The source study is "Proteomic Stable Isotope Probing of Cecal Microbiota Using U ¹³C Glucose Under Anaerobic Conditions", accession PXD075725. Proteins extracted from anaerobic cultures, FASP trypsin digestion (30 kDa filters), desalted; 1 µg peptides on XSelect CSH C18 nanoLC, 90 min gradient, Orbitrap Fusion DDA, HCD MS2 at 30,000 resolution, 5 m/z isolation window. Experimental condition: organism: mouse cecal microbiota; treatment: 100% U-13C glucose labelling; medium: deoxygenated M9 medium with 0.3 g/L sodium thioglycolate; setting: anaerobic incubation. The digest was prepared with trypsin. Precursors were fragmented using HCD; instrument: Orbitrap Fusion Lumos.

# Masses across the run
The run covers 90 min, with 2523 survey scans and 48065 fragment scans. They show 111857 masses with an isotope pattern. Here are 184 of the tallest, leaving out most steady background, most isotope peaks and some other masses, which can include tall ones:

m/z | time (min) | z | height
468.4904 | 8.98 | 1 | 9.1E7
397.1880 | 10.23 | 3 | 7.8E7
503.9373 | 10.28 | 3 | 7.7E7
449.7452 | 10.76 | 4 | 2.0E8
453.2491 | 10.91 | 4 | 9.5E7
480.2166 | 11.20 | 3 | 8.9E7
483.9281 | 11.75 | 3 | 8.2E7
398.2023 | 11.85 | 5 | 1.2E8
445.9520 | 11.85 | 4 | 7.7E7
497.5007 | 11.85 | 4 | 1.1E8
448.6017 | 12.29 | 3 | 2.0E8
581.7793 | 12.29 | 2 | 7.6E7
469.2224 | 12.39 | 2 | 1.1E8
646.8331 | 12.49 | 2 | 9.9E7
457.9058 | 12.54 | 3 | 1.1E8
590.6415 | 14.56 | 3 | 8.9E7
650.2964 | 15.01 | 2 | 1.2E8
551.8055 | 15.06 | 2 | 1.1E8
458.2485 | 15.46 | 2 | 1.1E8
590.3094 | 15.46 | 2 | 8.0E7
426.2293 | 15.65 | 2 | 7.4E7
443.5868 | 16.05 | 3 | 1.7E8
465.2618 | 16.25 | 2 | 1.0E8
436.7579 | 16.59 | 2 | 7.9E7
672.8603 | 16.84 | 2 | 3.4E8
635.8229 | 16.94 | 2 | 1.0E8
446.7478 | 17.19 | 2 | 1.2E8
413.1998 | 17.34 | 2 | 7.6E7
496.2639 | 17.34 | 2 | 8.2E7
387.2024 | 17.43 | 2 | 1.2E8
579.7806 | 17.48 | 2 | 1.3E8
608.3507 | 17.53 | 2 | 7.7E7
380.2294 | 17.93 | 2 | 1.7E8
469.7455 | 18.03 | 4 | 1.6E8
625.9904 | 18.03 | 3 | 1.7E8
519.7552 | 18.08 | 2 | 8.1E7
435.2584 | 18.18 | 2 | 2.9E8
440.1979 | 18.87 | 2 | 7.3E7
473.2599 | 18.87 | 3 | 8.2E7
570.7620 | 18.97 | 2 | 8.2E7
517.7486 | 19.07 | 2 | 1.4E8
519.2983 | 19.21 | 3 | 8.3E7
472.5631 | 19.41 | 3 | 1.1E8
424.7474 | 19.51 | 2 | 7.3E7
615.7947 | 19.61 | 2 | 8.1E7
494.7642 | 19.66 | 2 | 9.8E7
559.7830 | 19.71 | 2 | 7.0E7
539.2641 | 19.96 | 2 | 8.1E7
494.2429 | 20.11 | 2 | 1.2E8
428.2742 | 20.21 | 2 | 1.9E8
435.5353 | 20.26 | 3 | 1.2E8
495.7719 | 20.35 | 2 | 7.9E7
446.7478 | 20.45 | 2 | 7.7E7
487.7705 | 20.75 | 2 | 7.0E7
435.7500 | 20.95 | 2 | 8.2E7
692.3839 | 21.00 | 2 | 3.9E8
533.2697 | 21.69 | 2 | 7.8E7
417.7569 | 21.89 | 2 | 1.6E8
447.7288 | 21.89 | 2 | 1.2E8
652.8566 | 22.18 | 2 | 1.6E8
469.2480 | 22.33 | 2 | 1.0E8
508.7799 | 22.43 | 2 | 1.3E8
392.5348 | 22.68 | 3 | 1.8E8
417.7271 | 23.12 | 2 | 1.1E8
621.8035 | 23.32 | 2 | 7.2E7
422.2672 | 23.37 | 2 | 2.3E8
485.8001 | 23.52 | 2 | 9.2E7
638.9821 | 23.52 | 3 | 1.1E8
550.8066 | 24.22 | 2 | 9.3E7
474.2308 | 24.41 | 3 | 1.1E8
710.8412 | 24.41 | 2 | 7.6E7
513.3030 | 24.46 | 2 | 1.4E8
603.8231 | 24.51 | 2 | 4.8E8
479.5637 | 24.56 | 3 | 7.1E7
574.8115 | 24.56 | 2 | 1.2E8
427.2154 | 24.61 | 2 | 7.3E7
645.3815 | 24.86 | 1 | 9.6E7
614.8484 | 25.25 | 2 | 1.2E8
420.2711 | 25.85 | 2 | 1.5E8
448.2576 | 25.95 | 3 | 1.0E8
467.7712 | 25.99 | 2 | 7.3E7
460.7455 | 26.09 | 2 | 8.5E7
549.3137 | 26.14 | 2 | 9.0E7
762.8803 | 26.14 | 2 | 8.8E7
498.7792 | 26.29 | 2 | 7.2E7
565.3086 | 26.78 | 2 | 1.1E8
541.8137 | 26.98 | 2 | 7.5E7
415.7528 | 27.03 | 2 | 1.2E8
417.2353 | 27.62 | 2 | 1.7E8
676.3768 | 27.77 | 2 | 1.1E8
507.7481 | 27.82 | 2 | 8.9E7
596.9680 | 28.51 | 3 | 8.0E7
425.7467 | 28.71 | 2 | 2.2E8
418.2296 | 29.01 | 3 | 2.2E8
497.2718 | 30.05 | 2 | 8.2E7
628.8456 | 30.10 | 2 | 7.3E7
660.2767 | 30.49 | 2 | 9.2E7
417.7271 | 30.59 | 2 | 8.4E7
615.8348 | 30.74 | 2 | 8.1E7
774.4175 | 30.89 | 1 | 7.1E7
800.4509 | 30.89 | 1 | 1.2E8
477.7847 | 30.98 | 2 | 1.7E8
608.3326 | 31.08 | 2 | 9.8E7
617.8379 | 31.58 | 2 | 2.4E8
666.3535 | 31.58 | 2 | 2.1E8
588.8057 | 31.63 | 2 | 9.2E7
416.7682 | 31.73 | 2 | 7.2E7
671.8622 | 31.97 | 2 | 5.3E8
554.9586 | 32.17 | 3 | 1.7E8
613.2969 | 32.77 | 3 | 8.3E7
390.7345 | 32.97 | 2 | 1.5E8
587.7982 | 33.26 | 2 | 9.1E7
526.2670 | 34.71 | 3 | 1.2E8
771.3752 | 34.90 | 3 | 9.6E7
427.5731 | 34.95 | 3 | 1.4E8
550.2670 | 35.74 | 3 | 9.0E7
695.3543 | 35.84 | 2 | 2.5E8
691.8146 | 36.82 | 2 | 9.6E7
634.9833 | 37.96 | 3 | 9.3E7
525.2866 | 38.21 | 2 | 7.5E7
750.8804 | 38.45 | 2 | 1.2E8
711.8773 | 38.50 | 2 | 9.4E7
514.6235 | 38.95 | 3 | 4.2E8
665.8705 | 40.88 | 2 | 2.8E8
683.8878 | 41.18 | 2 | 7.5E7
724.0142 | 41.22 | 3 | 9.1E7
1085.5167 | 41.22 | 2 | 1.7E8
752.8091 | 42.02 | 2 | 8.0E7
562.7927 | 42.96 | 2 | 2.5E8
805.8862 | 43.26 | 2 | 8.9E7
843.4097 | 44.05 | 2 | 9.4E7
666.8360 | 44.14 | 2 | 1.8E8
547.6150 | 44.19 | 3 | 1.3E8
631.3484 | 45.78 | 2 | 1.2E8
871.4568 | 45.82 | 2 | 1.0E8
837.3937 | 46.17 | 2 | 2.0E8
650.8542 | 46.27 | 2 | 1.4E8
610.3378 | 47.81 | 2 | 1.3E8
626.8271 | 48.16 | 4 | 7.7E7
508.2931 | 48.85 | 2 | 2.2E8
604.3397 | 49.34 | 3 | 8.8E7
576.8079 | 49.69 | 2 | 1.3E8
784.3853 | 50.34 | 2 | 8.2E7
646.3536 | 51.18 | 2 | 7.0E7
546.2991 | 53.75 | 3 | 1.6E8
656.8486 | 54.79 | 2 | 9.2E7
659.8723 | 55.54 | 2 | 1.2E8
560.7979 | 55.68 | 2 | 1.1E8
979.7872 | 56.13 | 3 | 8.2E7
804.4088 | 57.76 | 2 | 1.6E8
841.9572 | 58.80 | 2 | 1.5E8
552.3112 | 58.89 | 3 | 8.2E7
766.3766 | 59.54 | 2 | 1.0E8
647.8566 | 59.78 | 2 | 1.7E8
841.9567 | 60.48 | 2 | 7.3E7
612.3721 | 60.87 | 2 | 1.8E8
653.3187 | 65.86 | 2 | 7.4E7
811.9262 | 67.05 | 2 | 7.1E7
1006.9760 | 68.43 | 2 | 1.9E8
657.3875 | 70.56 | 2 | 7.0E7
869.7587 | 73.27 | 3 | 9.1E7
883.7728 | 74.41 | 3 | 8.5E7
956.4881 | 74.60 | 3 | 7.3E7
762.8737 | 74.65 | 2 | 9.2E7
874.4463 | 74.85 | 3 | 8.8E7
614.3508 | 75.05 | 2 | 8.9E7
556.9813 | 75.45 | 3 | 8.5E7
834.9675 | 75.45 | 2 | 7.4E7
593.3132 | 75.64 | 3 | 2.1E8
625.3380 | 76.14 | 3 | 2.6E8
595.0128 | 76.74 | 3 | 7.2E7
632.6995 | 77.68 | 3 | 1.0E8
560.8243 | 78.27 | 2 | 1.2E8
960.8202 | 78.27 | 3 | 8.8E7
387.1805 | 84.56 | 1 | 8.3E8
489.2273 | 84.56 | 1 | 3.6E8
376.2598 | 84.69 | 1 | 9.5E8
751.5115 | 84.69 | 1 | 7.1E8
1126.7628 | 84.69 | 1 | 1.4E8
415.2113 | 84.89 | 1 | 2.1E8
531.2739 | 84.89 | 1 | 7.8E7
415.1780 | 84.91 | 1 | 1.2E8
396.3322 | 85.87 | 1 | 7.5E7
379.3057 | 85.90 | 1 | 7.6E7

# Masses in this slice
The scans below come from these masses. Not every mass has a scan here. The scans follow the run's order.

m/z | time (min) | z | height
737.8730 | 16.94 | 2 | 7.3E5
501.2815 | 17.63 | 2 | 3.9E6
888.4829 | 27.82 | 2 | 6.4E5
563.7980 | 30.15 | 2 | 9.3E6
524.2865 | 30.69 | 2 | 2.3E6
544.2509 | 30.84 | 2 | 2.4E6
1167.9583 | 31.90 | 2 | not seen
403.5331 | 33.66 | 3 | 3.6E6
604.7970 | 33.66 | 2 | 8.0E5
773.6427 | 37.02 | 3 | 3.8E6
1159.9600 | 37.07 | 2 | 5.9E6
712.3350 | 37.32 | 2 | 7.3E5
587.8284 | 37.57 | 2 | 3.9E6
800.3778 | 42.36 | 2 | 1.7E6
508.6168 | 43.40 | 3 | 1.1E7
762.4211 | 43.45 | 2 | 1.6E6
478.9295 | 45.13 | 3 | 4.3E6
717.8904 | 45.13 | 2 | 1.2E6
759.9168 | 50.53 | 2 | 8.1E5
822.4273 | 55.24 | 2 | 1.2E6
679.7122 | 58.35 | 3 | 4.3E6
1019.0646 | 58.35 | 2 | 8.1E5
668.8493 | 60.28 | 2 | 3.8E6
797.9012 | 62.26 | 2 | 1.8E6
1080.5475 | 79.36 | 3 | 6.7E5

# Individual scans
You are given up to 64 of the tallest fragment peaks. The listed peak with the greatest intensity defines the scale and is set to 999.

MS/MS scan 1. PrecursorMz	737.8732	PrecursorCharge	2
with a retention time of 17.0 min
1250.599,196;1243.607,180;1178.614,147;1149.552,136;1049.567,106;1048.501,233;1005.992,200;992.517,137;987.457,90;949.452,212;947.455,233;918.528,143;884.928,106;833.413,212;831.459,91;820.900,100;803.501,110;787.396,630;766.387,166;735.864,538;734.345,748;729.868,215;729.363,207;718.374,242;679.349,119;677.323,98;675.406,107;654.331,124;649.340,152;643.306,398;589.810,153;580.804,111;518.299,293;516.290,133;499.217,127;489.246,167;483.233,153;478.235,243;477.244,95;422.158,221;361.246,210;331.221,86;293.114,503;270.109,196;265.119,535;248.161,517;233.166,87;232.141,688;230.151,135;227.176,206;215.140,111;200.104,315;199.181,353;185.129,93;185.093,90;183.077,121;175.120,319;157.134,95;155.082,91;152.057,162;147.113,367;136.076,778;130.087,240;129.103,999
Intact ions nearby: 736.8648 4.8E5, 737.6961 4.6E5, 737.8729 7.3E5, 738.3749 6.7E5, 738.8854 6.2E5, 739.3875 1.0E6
Best hit: RNPDNVAVVYDGR
Certainty: doubtful
Identified fragments: imm. Y 136.076, y2 232.141, y1 175.120, prec-NH3²⁺ iso1 729.868, prec-NH3²⁺ 729.363, b11 1243.607, b4 483.233, y9 992.517

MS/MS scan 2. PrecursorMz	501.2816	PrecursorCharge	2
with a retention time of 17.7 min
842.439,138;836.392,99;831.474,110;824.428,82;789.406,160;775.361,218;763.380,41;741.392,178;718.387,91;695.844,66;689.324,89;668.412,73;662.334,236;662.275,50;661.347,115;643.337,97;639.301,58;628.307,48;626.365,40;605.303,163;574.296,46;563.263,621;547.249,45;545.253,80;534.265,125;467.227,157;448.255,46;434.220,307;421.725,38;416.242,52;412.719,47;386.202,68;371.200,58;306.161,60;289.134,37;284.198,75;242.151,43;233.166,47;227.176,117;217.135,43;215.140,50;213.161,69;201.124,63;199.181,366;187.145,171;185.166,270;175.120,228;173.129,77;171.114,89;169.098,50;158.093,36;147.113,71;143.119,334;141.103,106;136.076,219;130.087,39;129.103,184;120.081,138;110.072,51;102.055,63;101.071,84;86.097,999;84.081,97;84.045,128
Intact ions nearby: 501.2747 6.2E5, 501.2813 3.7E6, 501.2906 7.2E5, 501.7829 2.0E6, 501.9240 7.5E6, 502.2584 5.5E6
Best hit: VIQNIGMAR
Certainty: fairly confident
Identified fragments: imm. L/I 86.097, y4 434.220, a2 185.166, y1 175.120, y7 789.406, imm. Q-NH3 84.045, y6 661.347, imm. Q 101.071, b2 213.161, y1-NH3 158.093

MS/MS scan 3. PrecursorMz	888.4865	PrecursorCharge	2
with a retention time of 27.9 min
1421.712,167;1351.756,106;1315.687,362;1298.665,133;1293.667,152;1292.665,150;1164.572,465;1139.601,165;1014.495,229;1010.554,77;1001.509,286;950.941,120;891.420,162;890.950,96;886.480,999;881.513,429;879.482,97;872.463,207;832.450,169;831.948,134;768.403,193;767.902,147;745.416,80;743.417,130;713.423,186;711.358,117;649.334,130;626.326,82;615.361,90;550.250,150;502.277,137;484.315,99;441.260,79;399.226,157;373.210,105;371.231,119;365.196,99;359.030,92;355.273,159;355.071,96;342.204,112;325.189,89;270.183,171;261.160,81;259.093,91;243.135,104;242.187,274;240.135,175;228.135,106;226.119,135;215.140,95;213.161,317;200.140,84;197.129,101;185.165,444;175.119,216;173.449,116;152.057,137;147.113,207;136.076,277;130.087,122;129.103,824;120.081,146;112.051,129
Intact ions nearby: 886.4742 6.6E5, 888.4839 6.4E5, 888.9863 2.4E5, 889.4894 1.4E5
Best hit: IKIEKYEEQINNVR
Certainty: confident
Identified fragments: y9 1164.572, y8 1001.509, imm. Y 136.076, b2 242.187, y1 175.119, y7 872.463, y12²⁺ iso1 768.403, y13²⁺ iso1 832.450, y11 1421.712, b3 355.273, y10 iso1 1293.667, y10 1292.665, internal EKYE 550.250, y12²⁺ 767.902, y4 502.277, y13²⁺ 831.948, y6 743.417, internal KIE 371.231, y11²⁺ 711.358, b4 484.315, prec-H2O²⁺ 879.482, y5 615.361

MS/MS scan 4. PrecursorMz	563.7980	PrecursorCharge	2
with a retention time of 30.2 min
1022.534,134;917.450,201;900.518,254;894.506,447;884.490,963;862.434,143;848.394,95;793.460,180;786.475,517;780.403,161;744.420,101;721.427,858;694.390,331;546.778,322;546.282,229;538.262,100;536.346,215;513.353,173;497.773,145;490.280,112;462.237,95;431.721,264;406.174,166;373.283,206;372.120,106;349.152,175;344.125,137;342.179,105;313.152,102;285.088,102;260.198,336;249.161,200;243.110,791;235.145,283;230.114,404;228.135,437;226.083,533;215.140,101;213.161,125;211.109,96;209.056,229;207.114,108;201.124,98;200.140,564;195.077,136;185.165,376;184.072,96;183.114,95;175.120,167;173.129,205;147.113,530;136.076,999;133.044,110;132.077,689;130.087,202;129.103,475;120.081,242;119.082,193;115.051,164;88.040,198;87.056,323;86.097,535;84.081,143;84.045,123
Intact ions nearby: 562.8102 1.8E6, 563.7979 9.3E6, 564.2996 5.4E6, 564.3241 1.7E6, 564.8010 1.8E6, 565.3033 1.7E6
Best hit: NQYGQYLLK
Certainty: confident
Identified fragments: imm. Y 136.076, y7 884.490, y6 721.427, b2 243.110, imm. L/I 86.097, b2-NH3 226.083, y1 147.113, y1-H2O 129.103, y2 260.198, a1 87.056, y4 536.346, y3 373.283, y1-NH3 130.087, internal QYG 349.152, b3 406.174, imm. K-NH3 84.081, imm. Q-NH3 84.045, internal GQYL 462.237

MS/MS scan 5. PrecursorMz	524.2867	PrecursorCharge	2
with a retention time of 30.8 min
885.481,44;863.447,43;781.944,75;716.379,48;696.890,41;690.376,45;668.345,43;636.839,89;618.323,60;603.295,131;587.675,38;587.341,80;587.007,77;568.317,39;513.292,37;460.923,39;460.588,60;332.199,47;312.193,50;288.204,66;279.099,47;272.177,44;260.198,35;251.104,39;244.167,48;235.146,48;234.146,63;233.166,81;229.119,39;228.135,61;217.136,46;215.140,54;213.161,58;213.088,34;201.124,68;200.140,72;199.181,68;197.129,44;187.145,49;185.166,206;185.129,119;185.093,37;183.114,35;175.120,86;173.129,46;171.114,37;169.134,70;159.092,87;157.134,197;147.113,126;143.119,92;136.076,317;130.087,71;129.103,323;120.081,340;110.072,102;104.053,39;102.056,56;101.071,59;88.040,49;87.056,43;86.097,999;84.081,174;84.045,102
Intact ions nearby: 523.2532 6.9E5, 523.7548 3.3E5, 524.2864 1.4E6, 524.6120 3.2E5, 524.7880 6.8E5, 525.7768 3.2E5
Best hit: IAFIGPC(+57.02)AAK
Certainty: fairly confident
Identified fragments: imm. L/I 86.097, imm. F 120.081, y1-H2O 129.103, a2 157.134, imm. K-NH3 84.081, y6 603.295, y1 147.113, b2 185.129, y2-H2O 200.140, y1-NH3 130.087, y2-NH3 201.124, y7 716.379, b3 332.199, y8 863.447

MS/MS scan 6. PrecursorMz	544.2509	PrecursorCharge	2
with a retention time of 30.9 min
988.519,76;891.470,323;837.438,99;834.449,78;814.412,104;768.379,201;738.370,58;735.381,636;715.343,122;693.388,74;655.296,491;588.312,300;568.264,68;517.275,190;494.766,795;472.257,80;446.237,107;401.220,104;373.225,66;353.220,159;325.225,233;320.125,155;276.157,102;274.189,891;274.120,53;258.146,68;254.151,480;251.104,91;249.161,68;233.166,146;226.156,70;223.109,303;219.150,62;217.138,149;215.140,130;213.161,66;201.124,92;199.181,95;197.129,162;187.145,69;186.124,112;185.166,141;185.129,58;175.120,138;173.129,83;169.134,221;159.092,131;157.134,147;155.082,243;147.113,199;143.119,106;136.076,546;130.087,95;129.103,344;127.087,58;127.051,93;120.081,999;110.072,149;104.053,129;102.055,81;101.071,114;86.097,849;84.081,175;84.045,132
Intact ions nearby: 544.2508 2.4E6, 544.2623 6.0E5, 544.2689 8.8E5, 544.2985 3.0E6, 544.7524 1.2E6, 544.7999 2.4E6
Best hit: GDFLSYEEK
Certainty: confident
Identified fragments: imm. F 120.081, imm. L/I 86.097, imm. Y 136.076, y5 655.296, y1-H2O 129.103, y6 768.379, y1 147.113, imm. K-NH3 84.081, b3 320.125, imm. E-H2O 84.045, y2 276.157, y1-NH3 130.087, imm. E 102.055, y4 568.264, y2-H2O 258.146
Another precursor seems to contribute: VPGVFAAGDVR, 2+, precursor 544.30. Ions: y1 175.120, b2 197.129, b3 254.151, y2 274.189, b4 353.220, y4 446.237, y5 517.275, y6 588.312, y7 735.381, b9 814.412, y8 834.449, y9 891.470, y10 988.519

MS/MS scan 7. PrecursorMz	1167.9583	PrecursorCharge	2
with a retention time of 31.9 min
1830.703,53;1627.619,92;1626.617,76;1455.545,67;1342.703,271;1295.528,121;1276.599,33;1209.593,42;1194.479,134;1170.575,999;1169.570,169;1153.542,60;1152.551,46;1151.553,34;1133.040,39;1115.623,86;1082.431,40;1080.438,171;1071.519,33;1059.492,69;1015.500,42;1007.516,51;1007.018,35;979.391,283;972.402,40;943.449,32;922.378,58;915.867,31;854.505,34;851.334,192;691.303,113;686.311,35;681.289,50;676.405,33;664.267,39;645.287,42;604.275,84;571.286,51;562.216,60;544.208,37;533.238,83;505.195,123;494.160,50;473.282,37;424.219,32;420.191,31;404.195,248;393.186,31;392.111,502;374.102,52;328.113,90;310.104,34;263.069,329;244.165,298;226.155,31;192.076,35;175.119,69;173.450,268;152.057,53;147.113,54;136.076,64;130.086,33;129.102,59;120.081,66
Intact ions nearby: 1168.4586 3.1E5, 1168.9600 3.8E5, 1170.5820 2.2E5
Best hit: M(+15.99)DELGFGNC(+57.02)TNTGAC(+57.02)SAEC(+57.02)PK
Certainty: confident
Identified fragments: b3 392.111, b2 263.069, y2 244.165, y9 979.391, y3 404.195, y7 851.334, y10 1080.438, y11 1194.479, b4 505.195, y12 1295.528, y6 691.303, y15 iso1 1627.619, b3-CH4SO 328.113, y5 604.275, y4 533.238, y15 1626.617, y13 1455.545, imm. F 120.081, b5 562.216, y1-H2O 129.102, y8 922.378, y1 147.113, y17 1830.703, b3-H2O 374.102, b6-CH4SO 645.287, y18²⁺ 972.402, b5-H2O 544.208, y1-NH3 130.086, y2-H2O 226.155, y17²⁺ 915.867

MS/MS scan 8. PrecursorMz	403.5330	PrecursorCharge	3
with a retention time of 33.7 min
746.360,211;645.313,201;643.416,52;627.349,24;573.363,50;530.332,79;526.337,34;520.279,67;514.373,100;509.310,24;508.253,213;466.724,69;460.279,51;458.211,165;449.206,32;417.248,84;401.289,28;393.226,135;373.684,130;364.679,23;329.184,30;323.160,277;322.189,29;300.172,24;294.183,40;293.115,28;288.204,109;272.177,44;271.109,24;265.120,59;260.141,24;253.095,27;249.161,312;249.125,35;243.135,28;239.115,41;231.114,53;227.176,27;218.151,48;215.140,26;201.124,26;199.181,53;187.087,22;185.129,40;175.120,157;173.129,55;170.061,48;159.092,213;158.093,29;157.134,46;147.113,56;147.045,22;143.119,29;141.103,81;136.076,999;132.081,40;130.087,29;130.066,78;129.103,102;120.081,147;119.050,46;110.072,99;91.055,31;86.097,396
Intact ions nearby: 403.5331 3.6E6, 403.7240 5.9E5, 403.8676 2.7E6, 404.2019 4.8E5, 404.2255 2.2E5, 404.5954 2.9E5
Best hit: YIWTHDAFR
Certainty: confident
Identified fragments: imm. Y 136.076, imm. L/I 86.097, a2 249.161, y5²⁺ 323.160, imm. W 159.092, y4 508.253, y6 746.360, y5 645.313, y7-NH3²⁺ 458.211, y1 175.120, imm. F 120.081, y3 393.226, y6²⁺ 373.684, imm. H 110.072, y7²⁺ 466.724, internal IW-CO 272.177, internal TH 239.115, y1-NH3 158.093, y2 322.189, internal HD 253.095, internal IW 300.172, y6-H2O²⁺ 364.679

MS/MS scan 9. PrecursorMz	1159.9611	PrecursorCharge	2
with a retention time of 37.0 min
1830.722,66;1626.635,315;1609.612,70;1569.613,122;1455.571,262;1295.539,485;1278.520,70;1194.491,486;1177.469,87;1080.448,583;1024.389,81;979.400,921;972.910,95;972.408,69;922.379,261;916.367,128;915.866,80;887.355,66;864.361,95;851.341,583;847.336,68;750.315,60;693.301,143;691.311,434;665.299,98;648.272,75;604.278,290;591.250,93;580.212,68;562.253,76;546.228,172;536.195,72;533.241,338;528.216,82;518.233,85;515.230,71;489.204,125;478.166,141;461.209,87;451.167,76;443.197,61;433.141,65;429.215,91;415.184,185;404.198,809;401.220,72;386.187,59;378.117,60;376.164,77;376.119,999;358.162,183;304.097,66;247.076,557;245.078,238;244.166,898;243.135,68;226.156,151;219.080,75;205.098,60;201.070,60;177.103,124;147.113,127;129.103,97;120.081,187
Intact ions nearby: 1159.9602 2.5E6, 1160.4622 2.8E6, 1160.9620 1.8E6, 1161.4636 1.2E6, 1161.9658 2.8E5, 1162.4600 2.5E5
Against scan 7, the neutral mass is about 15.99 Da lighter. Shared peaks include that scan's y10, y11, y12, y13, y15, y17, y17²⁺ and y18²⁺. Shifted by that mass: that scan's b2 to 247.076, b3 to 376.119, b4 to 489.204, b5 to 546.228.
Best hit: MDELGFGNC(+57.02)TNTGAC(+57.02)SAEC(+57.02)PK
Certainty: confident
Identified fragments: b3 376.119, y9 979.400, y2 244.166, y3 404.198, y7 851.341, y10 1080.448, b2 247.076, y11 1194.491, y12 1295.539, y6 691.311, y4 533.241, y15 1626.635, y5 604.278, y13 1455.571, y8 922.379, internal DE 245.078, imm. F 120.081, internal DELG 415.184, internal DEL 358.162, b5 546.228, y2-H2O 226.156, y17²⁺ iso1 916.367, y1 147.113, b4 489.204, internal GF-CO 177.103, y14 1569.613, y1-H2O 129.103, b8 864.361, y18²⁺ iso1 972.910, y11-NH3 1177.469, a4 461.209, a5 518.233, b5-H2O 528.216, b9 1024.389, y17²⁺ 915.866, internal GFGN 376.164, a2 219.080, y12²⁺ 648.272, y4-H2O 515.230, y12-NH3 1278.520, y15-NH3 1609.612, y18²⁺ 972.408, internal EL 243.135, b8-NH3 847.336, y16²⁺ 887.355, y17 1830.722, internal GF 205.098, b7 750.315, y3-H2O 386.187

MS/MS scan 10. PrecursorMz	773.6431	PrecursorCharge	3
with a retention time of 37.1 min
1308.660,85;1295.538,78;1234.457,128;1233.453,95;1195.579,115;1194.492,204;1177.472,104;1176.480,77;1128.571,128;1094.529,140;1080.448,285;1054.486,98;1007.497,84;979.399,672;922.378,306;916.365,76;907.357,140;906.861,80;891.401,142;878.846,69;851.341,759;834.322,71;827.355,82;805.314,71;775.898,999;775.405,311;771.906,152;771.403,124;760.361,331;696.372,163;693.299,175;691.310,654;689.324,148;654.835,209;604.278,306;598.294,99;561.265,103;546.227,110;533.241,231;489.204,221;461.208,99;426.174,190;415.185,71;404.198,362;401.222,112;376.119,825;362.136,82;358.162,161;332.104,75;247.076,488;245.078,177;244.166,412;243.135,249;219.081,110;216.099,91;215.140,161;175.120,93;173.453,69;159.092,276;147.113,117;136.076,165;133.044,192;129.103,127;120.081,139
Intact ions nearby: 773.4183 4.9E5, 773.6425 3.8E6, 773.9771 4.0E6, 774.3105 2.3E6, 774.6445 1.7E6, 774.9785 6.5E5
The same neutral mass as scan 9, in a different charge state and at about the same time. The peaks in common include scan 9's y5, y6, y7, y8, y9, y10, y11 and y12.
Best hit: MDELGFGNC(+57.02)TNTGAC(+57.02)SAEC(+57.02)PK
Certainty: confident
Identified fragments: b3 376.119, y7 851.341, y9 979.399, y6 691.310, b2 247.076, y2 244.166, y3 404.198, y8 922.378, y5 604.278, y10 1080.448, internal EL 243.135, y4 533.241, b4 489.204, y11 1194.492, imm. C(cam) 133.044, y7²⁺ 426.174, internal DE 245.078, b6 693.299, internal EL-CO 215.140, internal DEL 358.162, y17-NH3²⁺ 907.357, imm. F 120.081, y1-H2O 129.103, y1 147.113, a2 219.081, b5 546.227, y11-NH3 1177.472, a4 461.208, internal TN 216.099, y17-H2O²⁺ 906.861, y12 1295.538, y11-H2O 1176.480, internal GNC(+57.02) 332.104, y15-NH3²⁺ 805.314, internal DELG 415.185, y7-NH3 834.322, y16-NH3²⁺ 878.846

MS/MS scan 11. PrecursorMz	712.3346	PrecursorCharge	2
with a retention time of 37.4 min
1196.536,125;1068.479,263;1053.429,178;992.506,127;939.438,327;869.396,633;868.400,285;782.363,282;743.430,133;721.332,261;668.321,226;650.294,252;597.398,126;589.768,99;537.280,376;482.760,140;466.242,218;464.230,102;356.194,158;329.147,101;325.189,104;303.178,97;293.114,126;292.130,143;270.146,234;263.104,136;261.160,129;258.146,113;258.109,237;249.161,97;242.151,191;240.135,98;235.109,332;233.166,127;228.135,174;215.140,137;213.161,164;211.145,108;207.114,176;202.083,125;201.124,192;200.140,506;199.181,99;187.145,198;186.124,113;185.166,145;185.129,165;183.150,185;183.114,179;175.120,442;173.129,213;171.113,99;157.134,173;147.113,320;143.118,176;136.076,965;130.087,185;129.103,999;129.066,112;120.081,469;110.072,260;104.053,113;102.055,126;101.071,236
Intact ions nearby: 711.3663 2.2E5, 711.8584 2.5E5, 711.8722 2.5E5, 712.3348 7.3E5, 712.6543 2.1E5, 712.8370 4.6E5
Best hit: NLQEAFAGESMAR
Certainty: confident
Identified fragments: a2 200.140, imm. F 120.081, y1 175.120, y9 939.438, y8 868.400, y10 1068.479, y7 721.332, y6 650.294, internal AGE 258.109, imm. Q 101.071, b2 228.135, b3 356.194, imm. E 102.055, y11 1196.536, imm. M 104.053, y4 464.230, internal QEA 329.147, y11-H2O²⁺ 589.768

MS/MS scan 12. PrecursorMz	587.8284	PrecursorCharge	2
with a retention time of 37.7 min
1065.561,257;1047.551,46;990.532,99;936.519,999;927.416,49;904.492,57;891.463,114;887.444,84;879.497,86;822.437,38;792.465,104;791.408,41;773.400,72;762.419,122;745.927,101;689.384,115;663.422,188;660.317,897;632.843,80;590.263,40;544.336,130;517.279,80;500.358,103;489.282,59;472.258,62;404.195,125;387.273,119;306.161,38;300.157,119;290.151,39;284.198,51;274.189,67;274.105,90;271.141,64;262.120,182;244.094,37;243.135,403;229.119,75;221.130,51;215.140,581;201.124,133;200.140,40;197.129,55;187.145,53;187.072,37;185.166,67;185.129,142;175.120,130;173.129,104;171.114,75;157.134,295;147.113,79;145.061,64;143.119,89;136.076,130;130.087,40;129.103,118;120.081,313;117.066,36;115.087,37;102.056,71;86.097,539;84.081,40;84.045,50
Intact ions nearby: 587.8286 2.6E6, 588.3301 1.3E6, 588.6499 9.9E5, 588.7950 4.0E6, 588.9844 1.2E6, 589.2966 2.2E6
Best hit: ALVEGINMVTK
Certainty: fairly confident
Identified fragments: imm. L/I 86.097, a2 157.134, b2 185.129, y7 762.419, y1-H2O 129.103, y8 891.463, y9 990.532, y1 147.113, imm. E 102.056, b3 284.198, imm. E-H2O 84.045, y1-NH3 130.087, imm. K-NH3 84.081

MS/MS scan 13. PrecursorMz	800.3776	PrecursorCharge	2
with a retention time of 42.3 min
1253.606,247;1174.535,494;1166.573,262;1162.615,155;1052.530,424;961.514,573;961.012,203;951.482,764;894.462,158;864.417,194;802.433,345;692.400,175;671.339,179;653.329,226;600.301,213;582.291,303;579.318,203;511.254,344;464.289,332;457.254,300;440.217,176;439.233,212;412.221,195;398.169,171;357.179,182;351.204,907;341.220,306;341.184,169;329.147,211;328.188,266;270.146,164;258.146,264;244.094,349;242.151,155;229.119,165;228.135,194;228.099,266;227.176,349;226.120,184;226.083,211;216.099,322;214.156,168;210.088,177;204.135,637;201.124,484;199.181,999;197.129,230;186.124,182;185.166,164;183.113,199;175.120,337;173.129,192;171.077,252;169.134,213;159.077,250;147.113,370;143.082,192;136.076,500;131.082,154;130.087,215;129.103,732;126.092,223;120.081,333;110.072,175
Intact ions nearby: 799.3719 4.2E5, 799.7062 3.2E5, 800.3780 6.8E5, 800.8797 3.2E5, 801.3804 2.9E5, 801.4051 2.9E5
Best hit: GTSTSNTGSDLDIFGK
Certainty: confident
Identified fragments: y3 351.204, y9 951.482, y1-H2O 129.103, y2 204.135, y10 1052.530, y1 147.113, imm. F 120.081, y4 464.289, b3-H2O 228.099, y11 1166.573, b2 159.077, y12 1253.606, y1-NH3 130.087, b4-H2O 329.147, y5 579.318, y2-H2O 186.124, y6 692.400, y8 894.462, a2 131.082

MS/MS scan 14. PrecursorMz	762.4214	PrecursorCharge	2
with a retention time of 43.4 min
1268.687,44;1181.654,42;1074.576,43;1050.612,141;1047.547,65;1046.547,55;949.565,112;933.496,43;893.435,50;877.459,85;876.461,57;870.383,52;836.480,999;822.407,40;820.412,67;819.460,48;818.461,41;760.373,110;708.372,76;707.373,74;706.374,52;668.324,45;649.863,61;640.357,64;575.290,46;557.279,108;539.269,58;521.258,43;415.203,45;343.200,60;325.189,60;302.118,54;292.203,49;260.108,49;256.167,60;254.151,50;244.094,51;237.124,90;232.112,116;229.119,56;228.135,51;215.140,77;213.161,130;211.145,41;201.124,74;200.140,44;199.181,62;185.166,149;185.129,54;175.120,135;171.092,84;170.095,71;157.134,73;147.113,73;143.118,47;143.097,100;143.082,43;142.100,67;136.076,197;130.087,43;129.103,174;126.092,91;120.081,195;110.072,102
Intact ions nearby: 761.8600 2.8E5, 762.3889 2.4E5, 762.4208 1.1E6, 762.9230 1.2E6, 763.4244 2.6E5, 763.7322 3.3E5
Best hit: AALSMTIPVGTGIHR
Certainty: confident
Identified fragments: y8 836.480, y10 1050.612, y1 175.120, y9 949.565, b6-H2O 557.279, imm. H 110.072, y6 640.357, b4 343.200, b3 256.167, b4-H2O 325.189, internal PVG 254.151, y8-NH3 819.460, b6 575.290, y12 1268.687, b2 143.082, y11 1181.654, y8-H2O 818.461

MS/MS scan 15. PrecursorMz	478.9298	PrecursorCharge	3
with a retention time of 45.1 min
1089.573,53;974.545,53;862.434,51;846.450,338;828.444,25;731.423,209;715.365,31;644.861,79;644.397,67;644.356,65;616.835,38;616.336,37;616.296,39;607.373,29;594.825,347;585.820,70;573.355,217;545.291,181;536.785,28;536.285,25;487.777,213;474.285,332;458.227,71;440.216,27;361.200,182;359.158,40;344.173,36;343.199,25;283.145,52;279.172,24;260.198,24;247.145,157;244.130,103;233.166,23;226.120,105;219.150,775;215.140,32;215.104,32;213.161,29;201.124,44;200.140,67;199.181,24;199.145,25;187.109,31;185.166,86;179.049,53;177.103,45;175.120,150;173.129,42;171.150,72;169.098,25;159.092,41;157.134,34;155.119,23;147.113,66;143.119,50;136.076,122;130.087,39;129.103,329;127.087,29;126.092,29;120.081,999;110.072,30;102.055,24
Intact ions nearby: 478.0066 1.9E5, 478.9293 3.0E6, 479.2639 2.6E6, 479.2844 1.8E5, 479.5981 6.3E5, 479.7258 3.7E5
Best hit: FVVDKDSAVLWR
Certainty: confident
Identified fragments: imm. F 120.081, a2 219.150, y10²⁺ 594.825, y7 846.450, y3 474.285, y4 573.355, y8²⁺ 487.777, y6 731.423, y2 361.200, y9²⁺ 545.291, b2 247.145, y1 175.120, internal DK 244.130, internal VL-CO 185.166, y11²⁺ iso1 644.861, internal VV-CO 171.150, internal VDKD 458.227, y10-H2O²⁺ 585.820, y5 644.397, y11²⁺ 644.356, y9 1089.573, y8 974.545, b8 862.434, imm. W 159.092, internal DKD 359.158, y2-NH3 344.173, internal VD 215.104, internal VD-CO 187.109, internal VL 213.161, y9-H2O²⁺ iso1 536.785, y9-H2O²⁺ 536.285, y7-H2O 828.444, internal VDK 343.199, internal VV 199.145

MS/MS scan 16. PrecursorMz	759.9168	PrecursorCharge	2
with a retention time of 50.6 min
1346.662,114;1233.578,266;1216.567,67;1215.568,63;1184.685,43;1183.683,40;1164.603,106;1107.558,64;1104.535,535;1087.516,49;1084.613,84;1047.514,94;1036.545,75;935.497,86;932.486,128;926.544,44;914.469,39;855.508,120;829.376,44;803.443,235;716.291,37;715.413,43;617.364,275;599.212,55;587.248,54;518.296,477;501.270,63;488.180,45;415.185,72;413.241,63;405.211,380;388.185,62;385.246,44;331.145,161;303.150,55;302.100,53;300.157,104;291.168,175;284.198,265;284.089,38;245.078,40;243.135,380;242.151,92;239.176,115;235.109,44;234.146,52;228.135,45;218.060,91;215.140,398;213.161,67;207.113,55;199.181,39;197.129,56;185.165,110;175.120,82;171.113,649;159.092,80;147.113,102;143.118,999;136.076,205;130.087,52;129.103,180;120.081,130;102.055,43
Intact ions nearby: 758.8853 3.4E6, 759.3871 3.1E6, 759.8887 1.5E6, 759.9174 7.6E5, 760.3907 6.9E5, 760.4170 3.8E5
Best hit: AGIIGATGYAGAELVR
Certainty: fairly confident
Identified fragments: imm. Y 136.076, b11 932.486, y12 1164.603, b3 242.151, y9 935.497, y1 175.120, y10 1036.545, imm. E 102.055, y7 715.413, b11-H2O 914.469

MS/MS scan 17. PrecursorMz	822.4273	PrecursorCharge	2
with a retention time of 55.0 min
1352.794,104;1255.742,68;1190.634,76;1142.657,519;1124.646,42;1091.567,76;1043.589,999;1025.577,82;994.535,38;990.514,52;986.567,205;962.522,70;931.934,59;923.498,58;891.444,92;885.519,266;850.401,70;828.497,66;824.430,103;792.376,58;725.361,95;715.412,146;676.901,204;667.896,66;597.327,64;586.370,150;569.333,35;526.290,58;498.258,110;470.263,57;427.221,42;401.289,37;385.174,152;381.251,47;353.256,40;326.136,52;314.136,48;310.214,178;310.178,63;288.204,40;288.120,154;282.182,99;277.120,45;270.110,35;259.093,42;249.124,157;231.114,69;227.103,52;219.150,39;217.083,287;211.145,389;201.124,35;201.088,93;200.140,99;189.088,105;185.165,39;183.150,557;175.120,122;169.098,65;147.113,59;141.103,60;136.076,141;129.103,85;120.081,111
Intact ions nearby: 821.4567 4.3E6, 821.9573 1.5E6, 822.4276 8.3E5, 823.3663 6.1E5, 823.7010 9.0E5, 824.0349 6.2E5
Best hit: NLPESLVVTSVDDAGK
Certainty: fairly confident
Identified fragments: a2 200.140, y9 891.444, y1-H2O 129.103, y12 1190.634, y1 147.113, y8 792.376, y10 990.514

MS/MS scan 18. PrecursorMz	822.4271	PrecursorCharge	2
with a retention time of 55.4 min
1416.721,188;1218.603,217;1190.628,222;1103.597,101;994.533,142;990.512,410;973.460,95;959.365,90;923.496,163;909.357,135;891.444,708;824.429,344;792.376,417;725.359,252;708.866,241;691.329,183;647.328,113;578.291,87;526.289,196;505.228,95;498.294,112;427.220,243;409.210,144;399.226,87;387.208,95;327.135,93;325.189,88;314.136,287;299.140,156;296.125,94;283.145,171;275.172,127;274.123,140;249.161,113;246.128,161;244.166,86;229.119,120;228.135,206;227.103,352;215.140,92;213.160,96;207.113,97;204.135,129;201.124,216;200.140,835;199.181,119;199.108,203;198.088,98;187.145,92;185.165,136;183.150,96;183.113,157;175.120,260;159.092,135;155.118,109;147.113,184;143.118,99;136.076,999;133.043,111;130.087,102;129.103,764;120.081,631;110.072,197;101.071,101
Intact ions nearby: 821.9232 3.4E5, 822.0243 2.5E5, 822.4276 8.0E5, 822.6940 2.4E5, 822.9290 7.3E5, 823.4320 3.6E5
The same precursor as scan 17 and at about the same time. The peaks in common include scan 17's y1, y8, y9, y10 and y12.
Best hit: NLPESLVVTSVDDAGK
Certainty: confident
Identified fragments: a2 200.140, y1-H2O 129.103, y9 891.444, y8 792.376, y10 990.512, internal PES 314.136, internal LPES 427.220, y14²⁺ 708.866, y12 1190.628, b2 228.135, internal PESLV 526.289, y14 1416.721, y1 147.113, y7 691.329, y2 204.135, y3 275.172, y1-NH3 130.087, y11 1103.597, y5 505.228, internal PES-H2O 296.125, b3 325.189

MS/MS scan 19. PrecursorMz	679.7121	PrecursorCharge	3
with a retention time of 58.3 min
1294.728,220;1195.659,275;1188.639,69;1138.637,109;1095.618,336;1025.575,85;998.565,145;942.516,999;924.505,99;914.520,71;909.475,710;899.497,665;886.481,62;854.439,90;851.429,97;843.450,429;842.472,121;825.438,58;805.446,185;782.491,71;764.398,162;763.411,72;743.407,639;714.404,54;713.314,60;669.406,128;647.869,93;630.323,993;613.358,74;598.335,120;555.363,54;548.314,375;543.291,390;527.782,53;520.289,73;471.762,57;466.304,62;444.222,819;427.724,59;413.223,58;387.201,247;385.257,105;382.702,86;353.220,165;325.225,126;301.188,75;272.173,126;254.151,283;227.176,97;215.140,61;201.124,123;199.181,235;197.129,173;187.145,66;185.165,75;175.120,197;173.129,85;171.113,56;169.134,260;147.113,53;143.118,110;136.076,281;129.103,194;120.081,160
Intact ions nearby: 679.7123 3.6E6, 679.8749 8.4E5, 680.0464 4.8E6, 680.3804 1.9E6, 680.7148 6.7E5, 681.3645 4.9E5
Best hit: KIEELTEVPVGVISVGPDR
Certainty: confident
Identified fragments: b8 942.516, y6 630.323, y4 444.222, y9 899.497, y7 743.407, b7 843.450, y5 543.291, y11²⁺ 548.314, y11 1095.618, internal PVG 254.151, b11 1195.659, internal VP-CO 169.134, y3 387.201, b12 1294.728, y1 175.120, internal VP 197.129, b3-H2O 353.220, y10 998.565, internal IS 201.124, y8 842.472, b11²⁺ 598.335, b10 1138.637, b8-H2O 924.505, b12²⁺ 647.869, internal IS-CO 173.129, b5 613.358, b9²⁺ 520.289, a8 914.520, internal LT-CO 187.145, internal PVGVI 466.304, internal LT 215.140, b7-H2O 825.438, b7-H2O²⁺ 413.223, b8²⁺ 471.762, b6 714.404

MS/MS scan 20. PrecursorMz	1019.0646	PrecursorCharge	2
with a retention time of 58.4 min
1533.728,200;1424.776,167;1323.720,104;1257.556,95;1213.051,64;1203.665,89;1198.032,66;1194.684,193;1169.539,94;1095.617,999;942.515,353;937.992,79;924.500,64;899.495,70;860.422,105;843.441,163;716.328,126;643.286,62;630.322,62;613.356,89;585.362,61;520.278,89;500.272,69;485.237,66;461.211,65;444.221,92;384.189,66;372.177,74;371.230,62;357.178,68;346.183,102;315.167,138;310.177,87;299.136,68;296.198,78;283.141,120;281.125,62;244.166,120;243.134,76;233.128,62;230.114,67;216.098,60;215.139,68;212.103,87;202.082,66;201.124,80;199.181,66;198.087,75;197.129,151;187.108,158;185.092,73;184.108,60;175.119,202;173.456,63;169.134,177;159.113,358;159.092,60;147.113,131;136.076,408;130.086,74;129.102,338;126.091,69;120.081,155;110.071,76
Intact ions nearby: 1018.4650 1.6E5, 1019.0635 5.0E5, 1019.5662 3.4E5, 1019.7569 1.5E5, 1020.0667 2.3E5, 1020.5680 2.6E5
Same neutral mass as scan 19, at another charge and at about the same time. Recurring here: scan 19's b5, b7, b8, y1, y4, y6, y9 and y11.
Best hit: KIEELTEVPVGVISVGPDR
Certainty: confident
Identified fragments: y11 1095.617, b8 942.515, y1 175.119, y12 1194.684, y14 1424.776, b7 843.441, y13 1323.720, y4 444.221, b5 613.356, internal VPV 296.198, internal IEE 372.177, y9 899.495, b4 500.272, b8-H2O 924.500, y6 630.322, b3 371.230, a5 585.362

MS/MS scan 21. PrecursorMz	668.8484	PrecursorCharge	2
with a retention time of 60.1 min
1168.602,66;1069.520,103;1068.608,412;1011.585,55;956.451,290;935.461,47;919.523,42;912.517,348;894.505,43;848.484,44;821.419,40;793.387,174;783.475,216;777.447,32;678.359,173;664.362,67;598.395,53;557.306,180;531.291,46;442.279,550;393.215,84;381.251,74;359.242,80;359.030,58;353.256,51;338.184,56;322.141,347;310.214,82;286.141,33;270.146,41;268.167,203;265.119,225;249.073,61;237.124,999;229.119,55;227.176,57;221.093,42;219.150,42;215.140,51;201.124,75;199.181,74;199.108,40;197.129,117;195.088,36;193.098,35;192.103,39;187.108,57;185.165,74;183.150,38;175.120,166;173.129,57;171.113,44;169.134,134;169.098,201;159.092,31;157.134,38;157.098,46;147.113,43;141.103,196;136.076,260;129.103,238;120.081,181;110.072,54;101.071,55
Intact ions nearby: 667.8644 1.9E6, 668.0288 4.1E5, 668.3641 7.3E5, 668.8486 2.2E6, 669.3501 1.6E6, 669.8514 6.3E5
Best hit: APVLYDFGDAIR
Certainty: confident
Identified fragments: y8 956.451, imm. Y 136.076, b3 268.167, b2 169.098, a2 141.103, imm. F 120.081, y7 793.387, y6 678.359, y1 175.120, internal PVL 310.214, y3 359.242, b4 381.251, y10 1168.602, a4 353.256, y5 531.291

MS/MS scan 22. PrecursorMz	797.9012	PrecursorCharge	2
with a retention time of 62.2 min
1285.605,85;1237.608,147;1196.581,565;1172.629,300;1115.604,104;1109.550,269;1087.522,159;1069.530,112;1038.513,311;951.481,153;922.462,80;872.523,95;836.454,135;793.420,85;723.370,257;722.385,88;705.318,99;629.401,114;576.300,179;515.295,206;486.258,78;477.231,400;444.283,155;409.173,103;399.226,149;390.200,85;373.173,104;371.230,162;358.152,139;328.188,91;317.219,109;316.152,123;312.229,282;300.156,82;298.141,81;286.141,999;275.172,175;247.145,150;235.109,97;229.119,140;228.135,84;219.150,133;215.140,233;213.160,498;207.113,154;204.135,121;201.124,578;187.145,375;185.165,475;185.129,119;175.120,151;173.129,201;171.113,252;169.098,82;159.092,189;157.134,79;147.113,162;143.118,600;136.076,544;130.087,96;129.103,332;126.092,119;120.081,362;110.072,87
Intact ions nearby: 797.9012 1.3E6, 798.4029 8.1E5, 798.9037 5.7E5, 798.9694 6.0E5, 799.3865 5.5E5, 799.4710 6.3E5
Best hit: GIDISASDIFVSDGAK
Certainty: confident
Identified fragments: b3 286.141, a2 143.118, y2-NH3 201.124, y12 1196.581, y5 477.231, imm. F 120.081, y1-H2O 129.103, y10 1038.513, y11 1109.550, y7 723.370, b2 171.113, y6 576.300, y3 275.172, y1 147.113, a4 371.230, y9 951.481, internal FV 247.145, b4 399.226, internal ID 229.119, y8 836.454, internal FV-CO 219.150, internal DIS 316.152, y4-NH3 373.173, y1-NH3 130.087, y4 390.200, internal DIS-H2O 298.141, b5 486.258

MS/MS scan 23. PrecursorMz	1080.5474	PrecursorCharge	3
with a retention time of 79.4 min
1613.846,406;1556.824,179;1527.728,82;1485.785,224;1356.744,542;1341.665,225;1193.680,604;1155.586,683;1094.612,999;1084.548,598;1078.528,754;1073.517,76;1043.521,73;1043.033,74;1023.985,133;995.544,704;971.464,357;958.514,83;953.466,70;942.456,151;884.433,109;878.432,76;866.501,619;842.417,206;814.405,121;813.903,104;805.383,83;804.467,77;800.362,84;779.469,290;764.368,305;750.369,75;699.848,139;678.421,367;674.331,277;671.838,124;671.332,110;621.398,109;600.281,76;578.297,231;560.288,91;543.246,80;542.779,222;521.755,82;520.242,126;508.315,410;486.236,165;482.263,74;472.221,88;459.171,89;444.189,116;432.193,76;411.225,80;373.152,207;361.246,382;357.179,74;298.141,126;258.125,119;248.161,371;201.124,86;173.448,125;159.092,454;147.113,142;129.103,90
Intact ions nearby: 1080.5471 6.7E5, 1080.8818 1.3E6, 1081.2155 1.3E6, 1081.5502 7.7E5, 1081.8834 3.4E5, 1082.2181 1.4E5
Best hit: VTAC(+57.02)KNPAEIAWGEVGAEYVVESTGLFLTK
Certainty: confident
Identified fragments: y10 1094.612, y9 995.544, b11 1155.586, y8 866.501, y11 1193.680, b10 1084.548, y12 1356.744, imm. W 159.092, y4 508.315, y15 1613.846, y3 361.246, y2 248.161, y6 678.421, b9 971.464, b14²⁺ 764.368, y7 779.469, b6 674.331, b11²⁺ 578.297, b12 1341.665, y13 1485.785, b10²⁺ 542.779, internal WGE 373.152, b8 842.417, y14 1556.824, b9²⁺ 486.236, b18²⁺ 942.456, y1 147.113, b13²⁺ 699.848, b19²⁺ 1023.985, internal PAE 298.141, b12²⁺ iso1 671.838, b15²⁺ iso1 814.405, internal AW 258.125, internal AWGE 444.189, b12²⁺ 671.332, y5 621.398, b15²⁺ 813.903, b5 560.288, y1-H2O 129.103, internal WGEV 472.221, b2 201.124, b15-NH3²⁺ 805.383, b14 1527.728, internal PAEI 411.225, b20²⁺ 1073.517, b4 432.193, y19²⁺ 1043.033, internal PAEIA 482.263, internal EVGA 357.179

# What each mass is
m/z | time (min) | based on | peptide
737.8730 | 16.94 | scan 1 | RNPDNVAVVYDGR (only a guess)
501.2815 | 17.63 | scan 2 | VIQNIGMAR
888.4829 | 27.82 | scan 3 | IKIEKYEEQINNVR
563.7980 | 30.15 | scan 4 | NQYGQYLLK
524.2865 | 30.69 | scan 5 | IAFIGPC(+57.02)AAK
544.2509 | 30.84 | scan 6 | GDFLSYEEK
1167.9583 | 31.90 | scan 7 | M(+15.99)DELGFGNC(+57.02)TNTGAC(+57.02)SAEC(+57.02)PK
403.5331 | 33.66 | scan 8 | YIWTHDAFR
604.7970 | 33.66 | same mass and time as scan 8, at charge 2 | YIWTHDAFR
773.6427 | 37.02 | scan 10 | MDELGFGNC(+57.02)TNTGAC(+57.02)SAEC(+57.02)PK
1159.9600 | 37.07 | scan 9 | MDELGFGNC(+57.02)TNTGAC(+57.02)SAEC(+57.02)PK
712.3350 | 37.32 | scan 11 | NLQEAFAGESMAR
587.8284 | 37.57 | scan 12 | ALVEGINMVTK
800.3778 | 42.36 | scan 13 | GTSTSNTGSDLDIFGK
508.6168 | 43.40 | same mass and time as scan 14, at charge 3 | AALSMTIPVGTGIHR
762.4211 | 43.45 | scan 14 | AALSMTIPVGTGIHR
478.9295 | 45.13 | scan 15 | FVVDKDSAVLWR
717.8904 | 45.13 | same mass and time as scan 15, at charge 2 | FVVDKDSAVLWR
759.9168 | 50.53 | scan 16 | AGIIGATGYAGAELVR
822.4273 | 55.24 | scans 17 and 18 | NLPESLVVTSVDDAGK
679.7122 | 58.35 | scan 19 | KIEELTEVPVGVISVGPDR
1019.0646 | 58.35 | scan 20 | KIEELTEVPVGVISVGPDR
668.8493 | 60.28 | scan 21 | APVLYDFGDAIR
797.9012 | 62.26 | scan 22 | GIDISASDIFVSDGAK
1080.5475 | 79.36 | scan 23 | VTAC(+57.02)KNPAEIAWGEVGAEYVVESTGLFLTK